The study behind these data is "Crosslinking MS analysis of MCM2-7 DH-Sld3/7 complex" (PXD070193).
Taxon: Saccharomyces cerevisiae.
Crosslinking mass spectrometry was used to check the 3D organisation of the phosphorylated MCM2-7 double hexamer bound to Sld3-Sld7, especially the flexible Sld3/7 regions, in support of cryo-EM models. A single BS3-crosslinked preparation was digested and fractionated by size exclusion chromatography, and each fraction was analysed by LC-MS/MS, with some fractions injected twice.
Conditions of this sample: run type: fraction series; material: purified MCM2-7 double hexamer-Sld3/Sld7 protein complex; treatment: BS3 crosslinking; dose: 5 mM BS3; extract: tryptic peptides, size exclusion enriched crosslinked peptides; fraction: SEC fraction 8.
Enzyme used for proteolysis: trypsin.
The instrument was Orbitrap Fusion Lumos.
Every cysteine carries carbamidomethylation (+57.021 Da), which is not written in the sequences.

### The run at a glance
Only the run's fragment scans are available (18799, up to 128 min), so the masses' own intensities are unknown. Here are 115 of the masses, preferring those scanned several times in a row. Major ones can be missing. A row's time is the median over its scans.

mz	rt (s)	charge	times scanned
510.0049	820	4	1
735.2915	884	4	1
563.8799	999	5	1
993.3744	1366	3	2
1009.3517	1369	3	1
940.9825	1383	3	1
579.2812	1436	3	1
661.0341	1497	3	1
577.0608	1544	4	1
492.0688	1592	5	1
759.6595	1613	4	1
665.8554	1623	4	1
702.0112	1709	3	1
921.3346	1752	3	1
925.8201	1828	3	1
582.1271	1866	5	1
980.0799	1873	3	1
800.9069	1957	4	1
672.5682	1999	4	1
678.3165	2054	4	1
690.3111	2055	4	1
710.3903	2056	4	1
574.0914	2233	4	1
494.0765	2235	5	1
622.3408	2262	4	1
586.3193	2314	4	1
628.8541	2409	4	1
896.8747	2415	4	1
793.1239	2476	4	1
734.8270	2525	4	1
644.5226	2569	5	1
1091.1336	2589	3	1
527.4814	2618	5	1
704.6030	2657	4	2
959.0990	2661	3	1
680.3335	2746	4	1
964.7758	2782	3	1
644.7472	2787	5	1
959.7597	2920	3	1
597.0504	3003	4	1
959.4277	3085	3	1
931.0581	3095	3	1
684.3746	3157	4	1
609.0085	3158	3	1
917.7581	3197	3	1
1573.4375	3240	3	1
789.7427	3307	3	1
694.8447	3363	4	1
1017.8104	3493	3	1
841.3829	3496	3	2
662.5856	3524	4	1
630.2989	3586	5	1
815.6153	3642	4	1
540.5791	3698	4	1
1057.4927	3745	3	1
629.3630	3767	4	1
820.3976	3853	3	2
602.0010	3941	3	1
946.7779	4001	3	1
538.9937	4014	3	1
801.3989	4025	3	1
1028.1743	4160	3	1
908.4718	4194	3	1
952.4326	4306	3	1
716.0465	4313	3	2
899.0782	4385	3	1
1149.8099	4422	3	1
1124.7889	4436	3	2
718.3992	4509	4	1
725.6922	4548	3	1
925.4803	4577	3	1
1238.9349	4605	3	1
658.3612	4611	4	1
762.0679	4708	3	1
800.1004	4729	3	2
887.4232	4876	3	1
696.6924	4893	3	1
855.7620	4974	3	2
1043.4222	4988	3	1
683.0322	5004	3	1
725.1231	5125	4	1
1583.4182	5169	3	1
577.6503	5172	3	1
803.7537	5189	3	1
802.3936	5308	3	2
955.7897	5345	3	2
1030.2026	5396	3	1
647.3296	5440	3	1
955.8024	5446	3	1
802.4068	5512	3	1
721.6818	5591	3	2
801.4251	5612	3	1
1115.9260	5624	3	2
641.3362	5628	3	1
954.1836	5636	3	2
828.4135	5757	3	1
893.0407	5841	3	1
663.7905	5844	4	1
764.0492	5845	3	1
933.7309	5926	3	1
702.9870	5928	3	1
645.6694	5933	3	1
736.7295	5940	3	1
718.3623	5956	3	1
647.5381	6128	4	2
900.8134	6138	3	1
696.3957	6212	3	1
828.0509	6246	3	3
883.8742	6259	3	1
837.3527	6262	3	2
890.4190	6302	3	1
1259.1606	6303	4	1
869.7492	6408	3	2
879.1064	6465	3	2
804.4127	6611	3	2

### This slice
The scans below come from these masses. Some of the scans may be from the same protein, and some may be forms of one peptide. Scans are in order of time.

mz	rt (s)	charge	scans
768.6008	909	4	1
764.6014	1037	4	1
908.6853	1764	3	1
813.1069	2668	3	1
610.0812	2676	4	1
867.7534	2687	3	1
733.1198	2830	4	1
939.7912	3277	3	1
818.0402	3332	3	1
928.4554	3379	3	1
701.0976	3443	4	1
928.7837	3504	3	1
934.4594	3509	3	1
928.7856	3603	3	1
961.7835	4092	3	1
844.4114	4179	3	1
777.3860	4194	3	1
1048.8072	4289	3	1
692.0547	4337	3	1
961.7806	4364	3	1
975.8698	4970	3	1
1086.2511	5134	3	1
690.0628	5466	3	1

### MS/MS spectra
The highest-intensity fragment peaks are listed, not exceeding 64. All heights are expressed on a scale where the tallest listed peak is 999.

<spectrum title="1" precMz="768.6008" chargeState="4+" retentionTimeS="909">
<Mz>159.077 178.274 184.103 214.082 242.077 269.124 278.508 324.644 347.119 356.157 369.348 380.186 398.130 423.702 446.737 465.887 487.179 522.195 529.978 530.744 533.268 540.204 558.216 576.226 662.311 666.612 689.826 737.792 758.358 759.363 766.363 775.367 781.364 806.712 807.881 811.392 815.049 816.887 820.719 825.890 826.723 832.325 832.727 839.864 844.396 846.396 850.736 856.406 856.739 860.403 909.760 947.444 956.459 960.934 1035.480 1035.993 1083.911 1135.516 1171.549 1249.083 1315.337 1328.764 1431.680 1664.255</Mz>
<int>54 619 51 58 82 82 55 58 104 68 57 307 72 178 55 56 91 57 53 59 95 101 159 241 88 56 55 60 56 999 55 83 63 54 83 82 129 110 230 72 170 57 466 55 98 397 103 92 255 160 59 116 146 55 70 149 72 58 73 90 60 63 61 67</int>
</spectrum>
Ions assigned: 533.268 y4; 662.311 y5; 759.363 y6; 380.186 y6²⁺; 846.396 y7; 423.702 y7²⁺; 947.444 y8; 1135.516 y10; 956.459 y17²⁺; 1171.549 y22²⁺; 781.364 y22³⁺; 832.727 y24³⁺; 856.406 y25³⁺; 347.119 b4; 576.226 b7; 242.077 b3-H2O; 487.179 b6-H2O; 558.216 b7-H2O; 159.077 SA internal; 269.124 PGN internal; 856.739 y25³⁺ isotope
Putative IDs:
  DSGSSAAPGNGTSAM[Oxidation]ATRSITTSTSPEQTER, highly likely, 90%
Protein: DNA replication licensing factor MCM6 (MCM6, P53091)

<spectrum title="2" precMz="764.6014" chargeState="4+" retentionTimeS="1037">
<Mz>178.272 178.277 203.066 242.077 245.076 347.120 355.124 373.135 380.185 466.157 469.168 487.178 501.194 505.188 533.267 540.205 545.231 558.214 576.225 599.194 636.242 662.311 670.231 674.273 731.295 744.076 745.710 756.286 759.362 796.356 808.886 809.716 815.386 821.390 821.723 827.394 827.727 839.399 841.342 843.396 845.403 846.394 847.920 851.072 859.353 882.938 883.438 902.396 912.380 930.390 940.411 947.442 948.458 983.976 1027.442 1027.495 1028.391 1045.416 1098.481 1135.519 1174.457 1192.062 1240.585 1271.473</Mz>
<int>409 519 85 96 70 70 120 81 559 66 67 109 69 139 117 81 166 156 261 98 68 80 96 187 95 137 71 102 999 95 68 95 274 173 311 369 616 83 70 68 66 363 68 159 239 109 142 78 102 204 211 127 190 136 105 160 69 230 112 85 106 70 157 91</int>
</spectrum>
Against scan 1, the neutral mass is about 16.00 Da lighter. Shared peaks include scan 1's b7, y4, y5, y6, y6²⁺, y7, y8 and y10. Moved by the same mass, divided by the ion's charge: scan 1's y17²⁺ to 948.458, y24³⁺ to 827.394, y25³⁺ to 851.072.
Ions assigned: 533.267 y4; 662.311 y5; 759.362 y6; 380.185 y6²⁺; 846.394 y7; 947.442 y8; 1135.519 y10; 882.938 y16²⁺; 948.458 y17²⁺; 983.976 y18²⁺; 1027.495 y19²⁺; 1192.062 y23²⁺; 1240.585 y24²⁺; 827.394 y24³⁺; 851.072 y25³⁺; 203.066 b2; 347.120 b4; 505.188 b6; 576.225 b7; 242.077 b3-H2O; 487.178 b6-H2O; 558.214 b7-H2O; 827.727 y24³⁺ isotope; 883.438 y16²⁺ isotope
Putative IDs:
  DSGSSAAPGNGTSAMATRSITTSTSPEQTER, almost certain, 99%
Protein: DNA replication licensing factor MCM6 (MCM6, P53091)

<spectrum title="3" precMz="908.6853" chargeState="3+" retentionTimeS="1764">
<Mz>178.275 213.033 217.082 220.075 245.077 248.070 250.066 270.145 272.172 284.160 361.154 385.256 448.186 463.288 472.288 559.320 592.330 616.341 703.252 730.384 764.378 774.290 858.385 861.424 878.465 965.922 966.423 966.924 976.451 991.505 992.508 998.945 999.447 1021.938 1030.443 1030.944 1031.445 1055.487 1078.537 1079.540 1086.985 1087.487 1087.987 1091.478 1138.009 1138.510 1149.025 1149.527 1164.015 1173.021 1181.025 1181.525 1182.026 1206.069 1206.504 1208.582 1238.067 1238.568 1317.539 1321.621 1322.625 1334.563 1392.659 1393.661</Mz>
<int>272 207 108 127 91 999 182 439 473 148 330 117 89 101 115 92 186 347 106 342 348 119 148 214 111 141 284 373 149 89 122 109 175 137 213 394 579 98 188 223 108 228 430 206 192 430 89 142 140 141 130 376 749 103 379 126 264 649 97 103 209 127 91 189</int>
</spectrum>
Ions assigned: 272.172 y2; 385.256 y3; 472.288 y4; 559.320 y5; 616.341 y6; 730.384 y7; 861.424 y8; 976.451 y9; 1091.478 y10; 1206.504 y11; 1334.563 y12; 217.082 b2; 703.252 b7; 774.290 b8; 1317.539 y12-NH3
Putative IDs:
  SEGDEGQADEDEQQDDDMNGSSLPR, almost certain, 99%
Protein: DNA replication licensing factor MCM6 (MCM6, P53091)

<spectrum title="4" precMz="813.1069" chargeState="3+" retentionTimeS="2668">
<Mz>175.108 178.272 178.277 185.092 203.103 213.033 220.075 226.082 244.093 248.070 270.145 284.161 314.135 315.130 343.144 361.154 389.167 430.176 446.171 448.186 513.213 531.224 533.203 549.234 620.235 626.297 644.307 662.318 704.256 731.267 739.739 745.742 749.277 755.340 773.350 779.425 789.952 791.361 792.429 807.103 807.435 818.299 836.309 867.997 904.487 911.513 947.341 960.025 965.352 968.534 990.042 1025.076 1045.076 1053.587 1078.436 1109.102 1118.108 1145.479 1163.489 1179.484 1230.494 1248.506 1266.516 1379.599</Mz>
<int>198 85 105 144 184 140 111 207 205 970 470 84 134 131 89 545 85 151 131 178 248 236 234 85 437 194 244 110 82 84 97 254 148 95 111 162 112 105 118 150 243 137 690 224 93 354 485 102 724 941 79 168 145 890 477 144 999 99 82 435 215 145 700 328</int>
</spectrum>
Ions assigned: 789.952 y14²⁺; 867.997 y16²⁺; 911.513 y17²⁺; 968.534 y18²⁺; 1025.076 y19²⁺; 1053.587 y20²⁺; 1118.108 y21²⁺; 745.742 y21³⁺; 779.425 y22³⁺; 203.103 b2; 389.167 b4; 960.025 y18-NH3²⁺; 1045.076 y20-NH3²⁺; 1109.102 y21-H2O²⁺; 185.092 b2-H2O; 314.135 b3-H2O; 175.108 a2; 807.103 prec-H2O³⁺; 807.435 prec-NH3³⁺
Putative IDs:
  TTEGLNSGVTGLRSLGVRDLTYK, highly likely, 90%
Protein: DNA replication licensing factor MCM6 (MCM6, P53091)

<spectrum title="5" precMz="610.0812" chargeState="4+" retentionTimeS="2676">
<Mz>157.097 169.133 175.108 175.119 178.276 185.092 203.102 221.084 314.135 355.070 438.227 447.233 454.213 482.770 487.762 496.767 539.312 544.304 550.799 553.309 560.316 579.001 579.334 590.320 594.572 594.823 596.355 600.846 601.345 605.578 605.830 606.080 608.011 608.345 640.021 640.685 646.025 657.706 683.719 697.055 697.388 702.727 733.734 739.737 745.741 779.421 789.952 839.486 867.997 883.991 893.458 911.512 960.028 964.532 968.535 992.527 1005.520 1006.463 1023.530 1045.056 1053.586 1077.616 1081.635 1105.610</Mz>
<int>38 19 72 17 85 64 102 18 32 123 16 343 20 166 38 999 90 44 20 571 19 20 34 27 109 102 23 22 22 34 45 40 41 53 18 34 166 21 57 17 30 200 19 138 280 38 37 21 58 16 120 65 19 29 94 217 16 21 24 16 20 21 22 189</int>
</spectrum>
The same neutral mass as scan 4, at another charge and at about the same time. The peaks in common include scan 4's b2, y14²⁺, y16²⁺, y17²⁺, y18²⁺, y20²⁺, y21³⁺ and y22³⁺.
Ions assigned: 789.952 y14²⁺; 839.486 y15²⁺; 867.997 y16²⁺; 579.001 y16³⁺; 911.512 y17²⁺; 608.011 y17³⁺; 968.535 y18²⁺; 646.025 y18³⁺; 683.719 y19³⁺; 1053.586 y20²⁺; 702.727 y20³⁺; 745.741 y21³⁺; 779.421 y22³⁺; 203.102 b2; 960.028 y18-NH3²⁺; 185.092 b2-H2O; 314.135 b3-H2O; 175.108 a2; 605.578 prec-H2O⁴⁺; 605.830 prec-NH3⁴⁺; 579.334 y16³⁺ isotope; 606.080 prec-NH3⁴⁺ isotope; 608.345 y17³⁺ isotope
Putative IDs:
  TTEGLNSGVTGLRSLGVRDLTYK, highly likely, 90%
Protein: DNA replication licensing factor MCM6 (MCM6, P53091)

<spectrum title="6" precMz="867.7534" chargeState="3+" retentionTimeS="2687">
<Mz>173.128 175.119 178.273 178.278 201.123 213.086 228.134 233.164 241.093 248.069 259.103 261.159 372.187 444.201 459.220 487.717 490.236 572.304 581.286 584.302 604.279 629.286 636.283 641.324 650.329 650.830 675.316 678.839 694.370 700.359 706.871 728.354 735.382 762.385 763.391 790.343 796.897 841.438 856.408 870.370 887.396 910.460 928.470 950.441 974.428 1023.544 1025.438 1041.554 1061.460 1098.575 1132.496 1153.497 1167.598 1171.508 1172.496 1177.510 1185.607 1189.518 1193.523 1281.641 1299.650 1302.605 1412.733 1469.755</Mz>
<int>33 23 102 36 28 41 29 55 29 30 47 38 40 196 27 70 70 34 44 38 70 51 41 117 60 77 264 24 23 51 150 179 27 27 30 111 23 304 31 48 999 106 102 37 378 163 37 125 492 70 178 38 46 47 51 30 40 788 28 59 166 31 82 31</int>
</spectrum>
Ions assigned: 175.119 y1; 490.236 y4; 604.279 y5; 675.316 y6; 790.343 y7; 887.396 y8; 444.201 y8²⁺; 974.428 y9; 487.717 y9²⁺; 1061.460 y10; 1132.496 y11; 1189.518 y12; 1302.605 y13; 261.159 b2; 629.286 b5; 728.354 b6; 841.438 b7; 928.470 b8; 1041.554 b9; 1098.575 b10; 1185.607 b11; 1299.650 b12; 650.329 b12²⁺; 1412.733 b13; 706.871 b13²⁺; 1469.755 b14; 735.382 b14²⁺; 870.370 y8-NH3; 1171.508 y12-H2O; 1172.496 y12-NH3; 910.460 b8-H2O; 1023.544 b9-H2O; 1167.598 b11-H2O; 584.302 b11-H2O²⁺; 1281.641 b12-H2O; 641.324 b12-H2O²⁺; 762.385 b15-NH3²⁺; 233.164 a2; 700.359 a6; 173.128 IS-CO internal; 201.123 IS internal; 213.086 PD internal; 228.134 NI internal; 241.093 GSN-H2O internal; 259.103 GSN internal; 372.187 IGSN internal; 650.830 b12²⁺ isotope
Putative IDs:
  FLACHVISIGSNIGASSPDANSNNR, almost certain, 99%
Protein: DNA replication licensing factor MCM6 (MCM6, P53091)

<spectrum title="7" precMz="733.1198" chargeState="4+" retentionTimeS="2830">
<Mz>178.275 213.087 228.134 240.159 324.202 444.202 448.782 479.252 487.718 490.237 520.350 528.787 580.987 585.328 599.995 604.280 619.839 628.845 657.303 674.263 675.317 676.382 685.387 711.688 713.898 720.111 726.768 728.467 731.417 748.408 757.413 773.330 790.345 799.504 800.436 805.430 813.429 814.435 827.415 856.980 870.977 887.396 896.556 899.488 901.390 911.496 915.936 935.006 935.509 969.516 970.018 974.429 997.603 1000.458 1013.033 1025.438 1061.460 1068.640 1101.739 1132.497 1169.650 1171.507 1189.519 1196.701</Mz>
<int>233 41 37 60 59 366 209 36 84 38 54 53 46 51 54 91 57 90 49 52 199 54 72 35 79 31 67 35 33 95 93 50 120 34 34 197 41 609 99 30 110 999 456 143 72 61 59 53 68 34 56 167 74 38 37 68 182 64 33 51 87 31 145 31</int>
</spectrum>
Relative to scan 6, this peptide measures about 328.21 Da heavier. Shared peaks include scan 6's y7, y8, y8²⁺, y9, y9²⁺, y10, y11 and y12. Moved by the same mass, divided by the ion's charge: that scan's b7 to 1169.650 (b10 here), b12²⁺ to 814.435 (b15²⁺ here), b13²⁺ to 870.977 (b16²⁺ here), b14²⁺ to 899.488 (b17²⁺ here).
Ions assigned: 490.237 y4; 604.280 y5; 675.317 y6; 790.345 y7; 887.396 y8; 444.202 y8²⁺; 974.429 y9; 487.718 y9²⁺; 1061.460 y10; 1132.497 y11; 1189.519 y12; 479.252 b8²⁺; 528.787 b9²⁺; 1169.650 b10; 585.328 b10²⁺; 628.845 b11²⁺; 685.387 b12²⁺; 713.898 b13²⁺; 757.413 b14²⁺; 814.435 b15²⁺; 870.977 b16²⁺; 580.987 b16³⁺; 899.488 b17²⁺; 599.995 b17³⁺; 935.006 b18²⁺; 657.303 y6-H2O; 1171.507 y12-H2O; 619.839 b11-H2O²⁺; 676.382 b12-H2O²⁺; 748.408 b14-H2O²⁺; 805.430 b15-H2O²⁺; 969.516 b19-H2O²⁺; 970.018 b19-NH3²⁺; 1013.033 b20-H2O²⁺; 213.087 PD internal; 228.134 NI internal; 935.509 b18²⁺ isotope
Putative IDs:
  KISFLACHVISIGSNIGASSPDANSNNR, almost certain, 99%
Protein: DNA replication licensing factor MCM6 (MCM6, P53091)

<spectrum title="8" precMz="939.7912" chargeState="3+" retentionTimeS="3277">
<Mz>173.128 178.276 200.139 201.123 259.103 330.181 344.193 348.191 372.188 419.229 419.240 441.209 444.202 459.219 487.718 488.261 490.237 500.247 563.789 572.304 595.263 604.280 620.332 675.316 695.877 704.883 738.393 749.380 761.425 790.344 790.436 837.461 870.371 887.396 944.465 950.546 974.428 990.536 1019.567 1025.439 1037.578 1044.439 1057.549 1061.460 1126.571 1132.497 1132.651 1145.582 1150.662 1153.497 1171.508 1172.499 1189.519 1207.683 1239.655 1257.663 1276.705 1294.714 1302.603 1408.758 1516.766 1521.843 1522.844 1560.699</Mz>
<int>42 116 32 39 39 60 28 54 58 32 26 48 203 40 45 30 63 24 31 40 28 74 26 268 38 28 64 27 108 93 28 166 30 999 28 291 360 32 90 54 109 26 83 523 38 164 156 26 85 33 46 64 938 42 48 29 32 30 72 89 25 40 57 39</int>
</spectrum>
Relative to scan 7, this peptide measures about 112.10 Da lighter. Recurring here: scan 7's y7, y8, y8²⁺, y9, y9²⁺, y10, y11 and y12. Moved by the same mass: scan 7's b10 to 1057.549 (b9 here).
Ions assigned: 490.237 y4; 604.280 y5; 675.316 y6; 790.344 y7; 887.396 y8; 444.202 y8²⁺; 974.428 y9; 487.718 y9²⁺; 1061.460 y10; 1132.497 y11; 1189.519 y12; 595.263 y12²⁺; 1302.603 y13; 1560.699 y16; 201.123 b2; 348.191 b3; 944.465 b8; 1057.549 b9; 1257.663 b11; 870.371 y8-NH3; 1044.439 y10-NH3; 1171.508 y12-H2O; 1172.499 y12-NH3; 330.181 b3-H2O; 1126.571 b10-H2O; 563.789 b10-H2O²⁺; 1239.655 b11-H2O; 620.332 b11-H2O²⁺; 749.380 b14-H2O²⁺; 173.128 a2; 259.103 GSN internal; 372.188 IGSN internal; 419.229 SFLA internal
Putative IDs:
  ISFLACH[Oxidation]VISIGSNIGASSPDANSNNR, more likely than not, 70%
Protein: DNA replication licensing factor MCM6 (MCM6, P53091), if the peptide is right

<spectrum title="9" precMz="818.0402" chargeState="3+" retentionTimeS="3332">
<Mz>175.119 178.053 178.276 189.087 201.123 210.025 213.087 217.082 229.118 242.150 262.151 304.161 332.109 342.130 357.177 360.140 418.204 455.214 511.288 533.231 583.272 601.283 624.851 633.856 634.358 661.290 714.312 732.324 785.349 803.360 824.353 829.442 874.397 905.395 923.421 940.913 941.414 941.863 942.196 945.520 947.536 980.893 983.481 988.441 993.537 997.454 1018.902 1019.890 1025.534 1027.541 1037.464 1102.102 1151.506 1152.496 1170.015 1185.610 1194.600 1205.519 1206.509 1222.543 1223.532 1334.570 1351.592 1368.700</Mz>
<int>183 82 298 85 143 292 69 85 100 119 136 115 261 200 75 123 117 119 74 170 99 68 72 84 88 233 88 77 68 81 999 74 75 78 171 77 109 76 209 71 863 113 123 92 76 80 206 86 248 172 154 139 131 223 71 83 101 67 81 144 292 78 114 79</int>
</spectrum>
Ions assigned: 175.119 y1; 304.161 y2; 418.204 y3; 533.231 y4; 661.290 y5; 824.353 y6; 923.421 y7; 1037.464 y8; 1152.496 y9; 1223.532 y10; 1351.592 y11; 360.140 b3; 601.283 b5; 732.324 b6; 803.360 b7; 874.397 b8; 988.441 b9; 1205.519 y10-H2O; 1206.509 y10-NH3; 1334.570 y11-NH3; 213.087 b2-H2O; 342.130 b3-H2O; 455.214 b4-H2O; 583.272 b5-H2O; 714.312 b6-H2O; 785.349 b7-H2O; 242.150 LQ internal
Putative IDs:
  ETELQMAANLQAN[Deamidated]NVYQDNER, about even, 60%
  ETELQMAANLQ[Deamidated]ANNVYQDNER, less likely, 35%
Protein: DNA replication licensing factor MCM6 (MCM6, P53091)

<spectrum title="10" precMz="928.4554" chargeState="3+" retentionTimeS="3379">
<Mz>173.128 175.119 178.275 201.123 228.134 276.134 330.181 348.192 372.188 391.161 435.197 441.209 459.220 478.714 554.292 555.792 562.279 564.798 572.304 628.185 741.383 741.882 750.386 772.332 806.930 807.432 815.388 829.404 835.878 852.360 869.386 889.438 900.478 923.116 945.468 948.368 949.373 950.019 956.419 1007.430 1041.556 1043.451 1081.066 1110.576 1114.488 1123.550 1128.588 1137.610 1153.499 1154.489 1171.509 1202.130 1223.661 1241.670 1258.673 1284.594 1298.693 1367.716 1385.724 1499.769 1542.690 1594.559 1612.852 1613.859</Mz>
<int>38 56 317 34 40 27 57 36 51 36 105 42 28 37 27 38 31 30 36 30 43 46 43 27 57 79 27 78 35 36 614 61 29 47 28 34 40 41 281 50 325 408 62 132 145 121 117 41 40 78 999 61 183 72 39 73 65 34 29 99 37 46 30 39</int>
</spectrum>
Ions assigned: 175.119 y1; 772.332 y7; 869.386 y8; 435.197 y8²⁺; 956.419 y9; 478.714 y9²⁺; 1043.451 y10; 1114.488 y11; 1171.509 y12; 1284.594 y13; 1542.690 y16; 201.123 b2; 348.192 b3; 829.404 b7; 1041.556 b9; 1128.588 b10; 564.798 b10²⁺; 1241.670 b11; 1298.693 b12; 1385.724 b13; 1499.769 b14; 750.386 b14²⁺; 1612.852 b15; 806.930 b15²⁺; 852.360 y8-NH3; 1153.499 y12-H2O; 1154.489 y12-NH3; 330.181 b3-H2O; 1110.576 b10-H2O; 555.792 b10-H2O²⁺; 1223.661 b11-H2O; 1367.716 b13-H2O; 741.383 b14-H2O²⁺; 173.128 a2; 228.134 NI internal; 372.188 IGSN internal; 741.882 b14-H2O²⁺ isotope; 807.432 b15²⁺ isotope; 1613.859 b15 isotope
Putative IDs:
  ISFLACHVISIGSNIGASSPD[Dehydrated]ANSNNR, about even, 50%
  ISFLACHVISIGSNIGASSPDANS[Dehydrated]NNR, less likely, 35%
Protein: DNA replication licensing factor MCM6 (MCM6, P53091)

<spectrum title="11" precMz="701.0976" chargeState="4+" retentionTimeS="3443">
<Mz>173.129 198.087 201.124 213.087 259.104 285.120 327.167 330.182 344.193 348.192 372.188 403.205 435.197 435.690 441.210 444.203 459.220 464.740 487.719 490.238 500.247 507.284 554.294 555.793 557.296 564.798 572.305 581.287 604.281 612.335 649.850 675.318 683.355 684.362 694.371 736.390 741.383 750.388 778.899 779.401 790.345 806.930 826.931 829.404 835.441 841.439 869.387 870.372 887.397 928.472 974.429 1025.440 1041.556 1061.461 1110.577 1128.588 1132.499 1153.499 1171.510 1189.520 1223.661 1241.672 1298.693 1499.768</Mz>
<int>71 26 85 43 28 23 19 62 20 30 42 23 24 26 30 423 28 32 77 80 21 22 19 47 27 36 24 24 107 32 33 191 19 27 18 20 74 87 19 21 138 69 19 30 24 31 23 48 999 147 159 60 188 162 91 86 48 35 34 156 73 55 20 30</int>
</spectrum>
Compared with scan 7, this peptide measures about 128.09 Da lighter. Shared peaks include that scan's y7, y8, y8²⁺, y9, y9²⁺, y10, y11 and y12. Shifted by that mass, divided by the ion's charge: that scan's b9²⁺ to 464.740 (b8²⁺ here), b10 to 1041.556 (b9 here), b11²⁺ to 564.798 (b10²⁺ here), b13²⁺ to 649.850 (b12²⁺ here), b15²⁺ to 750.388 (b14²⁺ here).
Ions assigned: 403.205 y3; 490.238 y4; 604.281 y5; 675.318 y6; 790.345 y7; 887.397 y8; 444.203 y8²⁺; 974.429 y9; 487.719 y9²⁺; 1061.461 y10; 1132.499 y11; 1189.520 y12; 201.124 b2; 348.192 b3; 829.404 b7; 928.472 b8; 464.740 b8²⁺; 1041.556 b9; 1128.588 b10; 564.798 b10²⁺; 1241.672 b11; 1298.693 b12; 649.850 b12²⁺; 1499.768 b14; 750.388 b14²⁺; 806.930 b15²⁺; 835.441 b16²⁺; 869.387 y8-H2O; 870.372 y8-NH3; 435.197 y8-H2O²⁺; 435.690 y8-NH3²⁺; 1171.510 y12-H2O; 330.182 b3-H2O; 1110.577 b10-H2O; 555.793 b10-H2O²⁺; 1223.661 b11-H2O; 612.335 b11-H2O²⁺; 684.362 b13-H2O²⁺; 741.383 b14-H2O²⁺; 826.931 b16-NH3²⁺; 173.129 a2; 213.087 PD internal; 259.104 GSN internal; 372.188 IGSN internal
Putative IDs:
  ISFLACHVISIGSNIGASSPDANSNNR, almost certain, 99%
Protein: DNA replication licensing factor MCM6 (MCM6, P53091)

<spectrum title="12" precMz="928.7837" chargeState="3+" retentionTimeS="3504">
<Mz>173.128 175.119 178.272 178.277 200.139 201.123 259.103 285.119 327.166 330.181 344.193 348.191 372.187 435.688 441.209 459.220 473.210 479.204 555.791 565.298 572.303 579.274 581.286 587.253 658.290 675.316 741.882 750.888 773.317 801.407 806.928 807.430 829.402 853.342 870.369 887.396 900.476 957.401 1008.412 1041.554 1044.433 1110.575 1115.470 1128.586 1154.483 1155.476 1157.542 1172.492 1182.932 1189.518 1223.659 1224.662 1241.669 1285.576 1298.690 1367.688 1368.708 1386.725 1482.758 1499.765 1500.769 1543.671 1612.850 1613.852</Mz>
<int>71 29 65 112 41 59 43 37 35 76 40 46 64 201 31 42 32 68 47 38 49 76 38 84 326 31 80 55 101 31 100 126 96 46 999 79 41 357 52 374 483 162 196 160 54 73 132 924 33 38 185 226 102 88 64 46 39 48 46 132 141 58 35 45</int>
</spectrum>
Ions assigned: nothing assigned
Putative IDs: no peptide assigned

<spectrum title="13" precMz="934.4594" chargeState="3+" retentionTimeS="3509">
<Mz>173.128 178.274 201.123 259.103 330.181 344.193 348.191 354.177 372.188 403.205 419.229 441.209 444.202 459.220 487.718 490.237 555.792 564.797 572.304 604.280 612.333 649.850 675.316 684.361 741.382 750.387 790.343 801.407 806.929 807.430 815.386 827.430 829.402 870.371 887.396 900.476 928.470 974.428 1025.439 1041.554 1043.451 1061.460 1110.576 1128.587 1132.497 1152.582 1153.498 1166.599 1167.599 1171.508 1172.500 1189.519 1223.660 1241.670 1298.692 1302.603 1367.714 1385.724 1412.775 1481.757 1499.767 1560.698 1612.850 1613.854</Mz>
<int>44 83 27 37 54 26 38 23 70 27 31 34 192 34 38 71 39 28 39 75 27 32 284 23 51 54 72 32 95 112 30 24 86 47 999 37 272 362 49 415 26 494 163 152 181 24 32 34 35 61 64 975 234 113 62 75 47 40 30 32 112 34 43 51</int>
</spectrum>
The same neutral mass as scan 11, in a different charge state. Recurring here: scan 11's y7, y8, y8²⁺, y9, y9²⁺, y10, y11 and y12.
Ions assigned: 403.205 y3; 490.237 y4; 604.280 y5; 675.316 y6; 790.343 y7; 887.396 y8; 444.202 y8²⁺; 974.428 y9; 487.718 y9²⁺; 1061.460 y10; 1132.497 y11; 1189.519 y12; 1302.603 y13; 1560.698 y16; 201.123 b2; 348.191 b3; 829.402 b7; 928.470 b8; 1041.554 b9; 1128.587 b10; 564.797 b10²⁺; 1241.670 b11; 1298.692 b12; 649.850 b12²⁺; 1385.724 b13; 1499.767 b14; 750.387 b14²⁺; 1612.850 b15; 806.929 b15²⁺; 870.371 y8-NH3; 1043.451 y10-H2O; 1171.508 y12-H2O; 1172.500 y12-NH3; 330.181 b3-H2O; 1110.576 b10-H2O; 555.792 b10-H2O²⁺; 1223.660 b11-H2O; 612.333 b11-H2O²⁺; 1367.714 b13-H2O; 684.361 b13-H2O²⁺; 1481.757 b14-H2O; 741.382 b14-H2O²⁺; 173.128 a2; 801.407 a7; 900.476 a8; 259.103 GSN internal; 372.188 IGSN internal; 419.229 SFLA internal; 807.430 b15²⁺ isotope; 1613.854 b15 isotope
Putative IDs:
  ISFLACHVISIGSNIGASSPDANSNNR, almost certain, 99%
Protein: DNA replication licensing factor MCM6 (MCM6, P53091)

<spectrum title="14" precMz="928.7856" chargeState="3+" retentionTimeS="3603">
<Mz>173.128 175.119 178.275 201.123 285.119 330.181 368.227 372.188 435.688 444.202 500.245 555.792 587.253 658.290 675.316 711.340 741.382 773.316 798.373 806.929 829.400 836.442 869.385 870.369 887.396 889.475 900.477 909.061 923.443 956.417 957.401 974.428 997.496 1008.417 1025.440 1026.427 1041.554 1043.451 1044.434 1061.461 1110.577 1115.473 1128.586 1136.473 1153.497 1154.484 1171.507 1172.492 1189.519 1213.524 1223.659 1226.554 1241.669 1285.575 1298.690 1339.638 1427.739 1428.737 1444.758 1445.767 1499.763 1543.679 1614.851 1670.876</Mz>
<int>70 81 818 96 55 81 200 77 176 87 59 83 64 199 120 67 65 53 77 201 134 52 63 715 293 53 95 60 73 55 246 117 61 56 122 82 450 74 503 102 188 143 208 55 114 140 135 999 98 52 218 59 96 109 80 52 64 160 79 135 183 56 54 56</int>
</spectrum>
Ions assigned: nothing assigned
Putative IDs: not identified

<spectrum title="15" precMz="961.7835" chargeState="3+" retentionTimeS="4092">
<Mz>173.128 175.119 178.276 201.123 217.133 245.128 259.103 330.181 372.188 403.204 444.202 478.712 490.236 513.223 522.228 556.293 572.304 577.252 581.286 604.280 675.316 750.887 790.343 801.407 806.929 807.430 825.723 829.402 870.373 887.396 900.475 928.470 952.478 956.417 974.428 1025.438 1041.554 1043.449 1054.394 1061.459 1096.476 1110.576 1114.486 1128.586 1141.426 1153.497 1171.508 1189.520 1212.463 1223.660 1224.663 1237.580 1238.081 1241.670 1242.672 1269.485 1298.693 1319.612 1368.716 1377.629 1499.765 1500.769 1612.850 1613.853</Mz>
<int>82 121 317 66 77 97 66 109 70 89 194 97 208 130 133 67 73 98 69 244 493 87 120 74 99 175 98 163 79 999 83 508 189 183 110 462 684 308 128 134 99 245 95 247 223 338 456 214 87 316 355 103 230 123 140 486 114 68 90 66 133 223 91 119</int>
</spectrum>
Ions assigned: 175.119 y1; 403.204 y3; 490.236 y4; 604.280 y5; 675.316 y6; 790.343 y7; 887.396 y8; 444.202 y8²⁺; 1054.394 y9; 1141.426 y10; 1212.463 y11; 1269.485 y12; 201.123 b2; 829.402 b7; 928.470 b8; 1041.554 b9; 1128.586 b10; 1241.670 b11; 1298.693 b12; 1499.765 b14; 1612.850 b15; 806.929 b15²⁺; 870.373 y8-NH3; 956.417 y9-H3PO4; 478.712 y9-H3PO4²⁺; 1043.449 y10-H3PO4; 522.228 y10-H3PO4²⁺; 1114.486 y11-H3PO4; 1171.508 y12-H3PO4; 330.181 b3-H2O; 1110.576 b10-H2O; 1223.660 b11-H2O; 173.128 a2; 801.407 a7; 900.475 a8; 259.103 GSN internal; 372.188 IGSN internal; 807.430 b15²⁺ isotope; 1224.663 b11-H2O isotope; 1242.672 b11 isotope; 1500.769 b14 isotope; 1613.853 b15 isotope
Putative IDs:
  ISFLACHVISIGSNIGASS[Phospho]PDANSNNR selected as M+2, almost certain, 98%
Protein: DNA replication licensing factor MCM6 (MCM6, P53091)

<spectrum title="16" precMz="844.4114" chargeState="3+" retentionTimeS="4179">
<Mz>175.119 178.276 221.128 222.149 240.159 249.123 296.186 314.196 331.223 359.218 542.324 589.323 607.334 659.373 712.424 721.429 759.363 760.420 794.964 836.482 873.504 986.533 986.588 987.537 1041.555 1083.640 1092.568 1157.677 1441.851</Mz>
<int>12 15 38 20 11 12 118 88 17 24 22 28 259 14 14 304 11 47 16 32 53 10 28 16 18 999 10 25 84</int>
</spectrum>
Ions assigned: nothing assigned
Putative IDs: none found

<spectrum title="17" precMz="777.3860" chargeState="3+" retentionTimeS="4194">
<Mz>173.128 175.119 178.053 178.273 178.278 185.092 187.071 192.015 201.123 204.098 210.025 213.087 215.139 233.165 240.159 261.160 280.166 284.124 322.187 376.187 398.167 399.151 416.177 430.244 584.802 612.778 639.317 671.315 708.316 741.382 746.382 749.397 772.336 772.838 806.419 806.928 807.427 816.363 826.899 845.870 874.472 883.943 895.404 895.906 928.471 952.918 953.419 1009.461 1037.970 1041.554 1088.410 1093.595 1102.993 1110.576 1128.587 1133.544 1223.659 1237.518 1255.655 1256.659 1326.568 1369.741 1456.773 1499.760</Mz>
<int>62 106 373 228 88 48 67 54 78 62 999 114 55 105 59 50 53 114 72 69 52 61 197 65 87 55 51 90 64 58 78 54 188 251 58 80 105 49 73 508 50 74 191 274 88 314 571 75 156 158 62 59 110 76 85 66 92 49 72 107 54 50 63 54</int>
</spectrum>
Relative to scan 13, the neutral mass is about 471.22 Da lighter. Shared peaks include that scan's b2, b8, b9, b10, b14 and b15²⁺. Shifted by that mass: that scan's y6 to 204.098 (y2 here), y8 to 416.177 (y4 here).
Ions assigned: 204.098 y2; 416.177 y4; 201.123 b2; 928.471 b8; 1041.554 b9; 1128.587 b10; 1499.760 b14; 806.928 b15²⁺; 187.071 y2-NH3; 398.167 y4-H2O; 399.151 y4-NH3; 1110.576 b10-H2O; 1223.659 b11-H2O; 741.382 b14-H2O²⁺; 173.128 a2; 807.427 b15²⁺ isotope
Putative IDs:
  ISFLACHVISIGSNIGASSPDAN, highly likely, 90%
Protein: DNA replication licensing factor MCM6 (MCM6, P53091)

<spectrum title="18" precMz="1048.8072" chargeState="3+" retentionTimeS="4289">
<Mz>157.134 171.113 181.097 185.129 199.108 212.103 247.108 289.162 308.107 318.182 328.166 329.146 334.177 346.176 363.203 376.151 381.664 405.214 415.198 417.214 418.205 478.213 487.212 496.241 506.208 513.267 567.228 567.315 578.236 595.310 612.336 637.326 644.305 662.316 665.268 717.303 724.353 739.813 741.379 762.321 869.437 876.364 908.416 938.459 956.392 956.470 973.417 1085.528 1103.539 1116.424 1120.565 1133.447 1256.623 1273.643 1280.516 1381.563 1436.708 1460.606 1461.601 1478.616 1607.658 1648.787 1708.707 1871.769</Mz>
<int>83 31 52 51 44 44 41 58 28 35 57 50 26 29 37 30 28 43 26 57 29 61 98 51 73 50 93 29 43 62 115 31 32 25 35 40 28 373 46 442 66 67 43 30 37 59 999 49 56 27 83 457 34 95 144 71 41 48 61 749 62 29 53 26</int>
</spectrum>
Ions assigned: nothing assigned
Putative IDs: unidentified

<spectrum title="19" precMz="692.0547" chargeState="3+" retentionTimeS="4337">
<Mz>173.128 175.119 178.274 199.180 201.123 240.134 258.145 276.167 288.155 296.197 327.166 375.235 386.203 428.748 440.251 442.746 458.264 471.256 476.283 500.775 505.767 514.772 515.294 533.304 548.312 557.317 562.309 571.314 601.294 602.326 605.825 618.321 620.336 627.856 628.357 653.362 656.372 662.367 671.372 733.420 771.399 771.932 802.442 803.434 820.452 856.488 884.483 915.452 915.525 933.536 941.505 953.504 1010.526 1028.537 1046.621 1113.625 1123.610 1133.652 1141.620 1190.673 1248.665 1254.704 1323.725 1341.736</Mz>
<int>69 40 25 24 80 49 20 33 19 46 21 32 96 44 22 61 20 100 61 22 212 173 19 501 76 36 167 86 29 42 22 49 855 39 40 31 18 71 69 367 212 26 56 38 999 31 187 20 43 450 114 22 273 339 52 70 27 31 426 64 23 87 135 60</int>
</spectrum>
Ions assigned: 175.119 y1; 276.167 y2; 375.235 y3; 476.283 y4; 533.304 y5; 620.336 y6; 733.420 y7; 820.452 y8; 933.536 y9; 1046.621 y10; 1133.652 y11; 1190.673 y12; 601.294 b5; 771.399 b6; 386.203 b6²⁺; 884.483 b7; 442.746 b7²⁺; 941.505 b8; 471.256 b8²⁺; 1028.537 b9; 514.772 b9²⁺; 1141.620 b10; 571.314 b10²⁺; 1254.704 b11; 627.856 b11²⁺; 1341.736 b12; 671.372 b12²⁺; 515.294 y5-H2O; 602.326 y6-H2O; 802.442 y8-H2O; 915.525 y9-H2O; 1010.526 b9-H2O; 505.767 b9-H2O²⁺; 1123.610 b10-H2O; 562.309 b10-H2O²⁺; 1323.725 b12-H2O; 662.367 b12-H2O²⁺; 201.123 a2; 856.488 a7; 1113.625 a10; 240.134 IGS-H2O internal; 258.145 IGS internal; 288.155 SIS internal; 628.357 b11²⁺ isotope
Putative IDs:
  DIRSEK[Acetyl]IGSLLSISGTVTR, highly likely, 90%
Protein: DNA replication licensing factor MCM6 (MCM6, P53091)

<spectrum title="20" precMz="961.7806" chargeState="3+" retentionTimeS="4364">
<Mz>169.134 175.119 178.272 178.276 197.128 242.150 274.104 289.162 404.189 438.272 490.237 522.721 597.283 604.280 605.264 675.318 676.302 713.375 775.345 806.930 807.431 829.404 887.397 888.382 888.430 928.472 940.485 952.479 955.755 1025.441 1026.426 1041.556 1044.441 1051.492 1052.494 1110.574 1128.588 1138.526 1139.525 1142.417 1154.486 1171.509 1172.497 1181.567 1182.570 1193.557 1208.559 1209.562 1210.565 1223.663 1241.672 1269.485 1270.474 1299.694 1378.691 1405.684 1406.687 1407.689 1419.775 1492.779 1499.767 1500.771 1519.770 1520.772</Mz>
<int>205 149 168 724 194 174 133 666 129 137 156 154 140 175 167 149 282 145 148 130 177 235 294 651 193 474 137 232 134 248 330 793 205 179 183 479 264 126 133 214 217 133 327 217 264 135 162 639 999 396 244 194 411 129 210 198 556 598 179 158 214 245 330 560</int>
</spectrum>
Ions assigned: 175.119 y1; 289.162 y2; 404.189 y3; 605.264 y5; 676.302 y6; 888.382 y8; 1142.417 y10; 1270.474 y12; 829.404 b7; 928.472 b8; 1041.556 b9; 1128.588 b10; 1241.672 b11; 1499.767 b14; 806.930 b15²⁺; 1139.525 b22²⁺; 1044.441 y10-H3PO4; 522.721 y10-H3PO4²⁺; 1172.497 y12-H3PO4; 1110.574 b10-H2O; 1223.663 b11-H2O; 242.150 IGA internal; 807.431 b15²⁺ isotope; 1500.771 b14 isotope
Putative IDs:
  ISFLACHVISIGSNIGAS[Phospho]SPDANSN[Deamidated]NR selected as M+1, about even, 55%
  ISFLACHVISIGSNIGAS[Phospho]SPDAN[Deamidated]SNNR selected as M+1, less likely, 35%
Protein: DNA replication licensing factor MCM6 (MCM6, P53091)

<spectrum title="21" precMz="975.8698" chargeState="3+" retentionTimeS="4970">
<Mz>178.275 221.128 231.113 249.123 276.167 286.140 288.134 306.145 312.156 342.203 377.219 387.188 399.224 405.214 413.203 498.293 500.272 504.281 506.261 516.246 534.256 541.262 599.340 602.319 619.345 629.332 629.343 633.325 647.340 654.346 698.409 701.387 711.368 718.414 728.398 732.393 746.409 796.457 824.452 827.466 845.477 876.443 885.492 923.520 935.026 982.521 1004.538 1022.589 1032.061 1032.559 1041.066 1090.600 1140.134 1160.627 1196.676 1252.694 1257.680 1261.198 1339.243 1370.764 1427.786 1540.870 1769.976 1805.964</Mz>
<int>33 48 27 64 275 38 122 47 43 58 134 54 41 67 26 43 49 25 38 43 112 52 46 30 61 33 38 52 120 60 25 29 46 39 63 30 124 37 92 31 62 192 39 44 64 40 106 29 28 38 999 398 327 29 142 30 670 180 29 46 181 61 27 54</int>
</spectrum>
Ions assigned: 276.167 y2; 504.281 y4; 876.443 y8; 1004.538 y9; 1160.627 y11; 629.343 y12²⁺; 1370.764 y13; 1427.786 y14; 1540.870 y15; 1769.976 y17; 885.492 y17²⁺; 935.026 y18²⁺; 1041.066 y20²⁺; 1090.600 y21²⁺; 1140.134 y22²⁺; 1196.676 y23²⁺; 1261.198 y24²⁺; 1339.243 y26²⁺; 249.123 b2; 306.145 b3; 405.214 b4; 534.256 b5; 647.340 b6; 746.409 b7; 845.477 b8; 1257.680 b12; 1032.061 y20-H2O²⁺; 1032.559 y20-NH3²⁺; 1252.694 y24-NH3²⁺; 231.113 b2-H2O; 288.134 b3-H2O; 516.246 b5-H2O; 629.332 b6-H2O; 728.398 b7-H2O; 827.466 b8-H2O; 1805.964 b18-NH3; 221.128 a2; 377.219 a4; 506.261 a5; 619.345 a6; 718.414 a7; 286.140 GVE internal; 312.156 VPD internal; 342.203 VEI internal; 387.188 TGVE internal; 399.224 GVEI internal; 413.203 PDVT internal; 541.262 PDVTQ internal; 654.346 PDVTQL internal
Putative IDs:
  FTGVEIVVPDVTQLGLPGVKPSSTLDTR, almost certain, 99%
Protein: DNA replication licensing factor MCM6 (MCM6, P53091)

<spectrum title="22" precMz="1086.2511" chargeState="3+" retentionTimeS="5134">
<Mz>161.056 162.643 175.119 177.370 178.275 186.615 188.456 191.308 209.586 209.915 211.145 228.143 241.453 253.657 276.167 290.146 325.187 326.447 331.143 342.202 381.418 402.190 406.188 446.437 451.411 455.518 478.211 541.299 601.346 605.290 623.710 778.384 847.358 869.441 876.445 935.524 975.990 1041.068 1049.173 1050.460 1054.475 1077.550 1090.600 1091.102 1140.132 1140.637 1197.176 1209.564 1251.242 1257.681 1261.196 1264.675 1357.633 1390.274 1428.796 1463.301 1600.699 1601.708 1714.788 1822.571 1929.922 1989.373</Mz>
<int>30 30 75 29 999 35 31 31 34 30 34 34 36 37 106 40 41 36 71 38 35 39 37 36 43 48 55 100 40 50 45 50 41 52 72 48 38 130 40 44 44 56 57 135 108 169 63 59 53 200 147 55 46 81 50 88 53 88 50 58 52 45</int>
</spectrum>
Ions assigned: 175.119 y1; 276.167 y2; 876.445 y8; 1257.681 y12; 1041.068 y20²⁺; 1090.600 y21²⁺; 1140.132 y22²⁺; 1261.196 y24²⁺; 1463.301 y28²⁺; 331.143 b2; 478.211 b3; 847.358 b7-NH3; 325.187 GLPG internal; 342.202 VEI internal; 1091.102 y21²⁺ isotope; 1140.637 y22²⁺ isotope
Putative IDs:
  CK[Acetyl]FTGVEIVVPDVTQLGLPGVKPSSTLDTR selected as M+1, highly likely, 85%
Protein: DNA replication licensing factor MCM6 (MCM6, P53091)

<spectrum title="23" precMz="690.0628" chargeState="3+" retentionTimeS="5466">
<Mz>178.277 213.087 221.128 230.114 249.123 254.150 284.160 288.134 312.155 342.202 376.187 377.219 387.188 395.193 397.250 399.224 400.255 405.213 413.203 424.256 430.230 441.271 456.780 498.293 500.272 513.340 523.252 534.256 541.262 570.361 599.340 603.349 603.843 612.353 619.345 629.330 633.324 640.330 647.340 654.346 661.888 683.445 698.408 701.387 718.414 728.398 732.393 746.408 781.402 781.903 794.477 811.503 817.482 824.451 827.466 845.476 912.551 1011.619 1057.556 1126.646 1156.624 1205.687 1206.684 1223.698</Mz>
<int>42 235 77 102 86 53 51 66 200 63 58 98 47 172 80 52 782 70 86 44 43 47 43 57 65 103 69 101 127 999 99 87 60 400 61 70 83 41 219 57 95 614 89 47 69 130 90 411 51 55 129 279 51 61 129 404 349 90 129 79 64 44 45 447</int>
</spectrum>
Against scan 21, the neutral mass is about 857.42 Da lighter. Shared peaks include that scan's b2, b4, b5, b6, b7 and b8. Shifted by that mass, divided by the ion's charge: scan 21's y13 to 513.340 (y5 here), y14 to 570.361 (y6 here), y15 to 683.445 (y7 here), y17 to 912.551 (y9 here), y17²⁺ to 456.780 (y9²⁺ here).
Ions assigned: 400.255 y4; 513.340 y5; 570.361 y6; 683.445 y7; 811.503 y8; 912.551 y9; 456.780 y9²⁺; 1011.619 y10; 1126.646 y11; 1223.698 y12; 612.353 y12²⁺; 661.888 y13²⁺; 249.123 b2; 405.213 b4; 534.256 b5; 647.340 b6; 746.408 b7; 845.476 b8; 1057.556 b10; 1156.624 b11; 794.477 y8-NH3; 1205.687 y12-H2O; 1206.684 y12-NH3; 603.349 y12-H2O²⁺; 603.843 y12-NH3²⁺; 288.134 b3-H2O; 629.330 b6-H2O; 728.398 b7-H2O; 827.466 b8-H2O; 221.128 a2; 377.219 a4; 619.345 a6; 718.414 a7; 817.482 a8; 213.087 PD internal; 230.114 TQ internal; 254.150 PGV internal; 312.155 VPD internal; 342.202 VEI internal; 387.188 TGVE internal; 399.224 GVEI internal; 413.203 PDVT internal; 441.271 VEIV internal; 541.262 PDVTQ internal; 654.346 PDVTQL internal
Putative IDs:
  FTGVEIVVPDVTQLGLPGVK, almost certain, 99%
Protein: DNA replication licensing factor MCM6 (MCM6, P53091)

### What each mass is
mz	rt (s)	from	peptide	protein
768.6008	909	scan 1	DSGSSAAPGNGTSAM[Oxidation]ATRSITTSTSPEQTER	MCM6
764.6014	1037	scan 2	DSGSSAAPGNGTSAMATRSITTSTSPEQTER	MCM6
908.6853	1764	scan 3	SEGDEGQADEDEQQDDDMNGSSLPR	MCM6
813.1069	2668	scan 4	TTEGLNSGVTGLRSLGVRDLTYK	MCM6
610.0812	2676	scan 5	TTEGLNSGVTGLRSLGVRDLTYK	MCM6
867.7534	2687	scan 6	FLACHVISIGSNIGASSPDANSNNR	MCM6
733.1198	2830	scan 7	KISFLACHVISIGSNIGASSPDANSNNR	MCM6
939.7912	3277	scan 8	ISFLACH[Oxidation]VISIGSNIGASSPDANSNNR (uncertain)	MCM6, if the peptide is right
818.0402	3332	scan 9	ETELQMAANLQAN[Deamidated]NVYQDNER (site uncertain)	MCM6
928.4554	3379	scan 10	ISFLACHVISIGSNIGASSPD[Dehydrated]ANSNNR (site uncertain)	MCM6
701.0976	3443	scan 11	ISFLACHVISIGSNIGASSPDANSNNR	MCM6
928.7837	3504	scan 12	no label	-
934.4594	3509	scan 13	ISFLACHVISIGSNIGASSPDANSNNR	MCM6
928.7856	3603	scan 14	no label	-
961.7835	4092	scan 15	ISFLACHVISIGSNIGASS[Phospho]PDANSNNR selected as M+2	MCM6
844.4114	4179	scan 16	no label	-
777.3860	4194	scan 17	ISFLACHVISIGSNIGASSPDAN	MCM6
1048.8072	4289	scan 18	no label	-
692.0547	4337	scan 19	DIRSEK[Acetyl]IGSLLSISGTVTR	MCM6
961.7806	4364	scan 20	ISFLACHVISIGSNIGAS[Phospho]SPDANSN[Deamidated]NR selected as M+1 (uncertain)	MCM6
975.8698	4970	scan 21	FTGVEIVVPDVTQLGLPGVKPSSTLDTR	MCM6
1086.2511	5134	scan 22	CK[Acetyl]FTGVEIVVPDVTQLGLPGVKPSSTLDTR selected as M+1	MCM6
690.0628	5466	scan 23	FTGVEIVVPDVTQLGLPGVK	MCM6

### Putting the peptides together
- Scans 1, 2, 3, 4, 5, 6, 7, 9, 10, 11, 13, 15, 17, 19, 20, 21, 22 and 23: 12 peptides of DNA replication licensing factor MCM6 (MCM6, P53091). These scans cover residues 206-261, 278-296, 395-424 and 429-499 of its 1017 residues. Scan 8 may belong here too.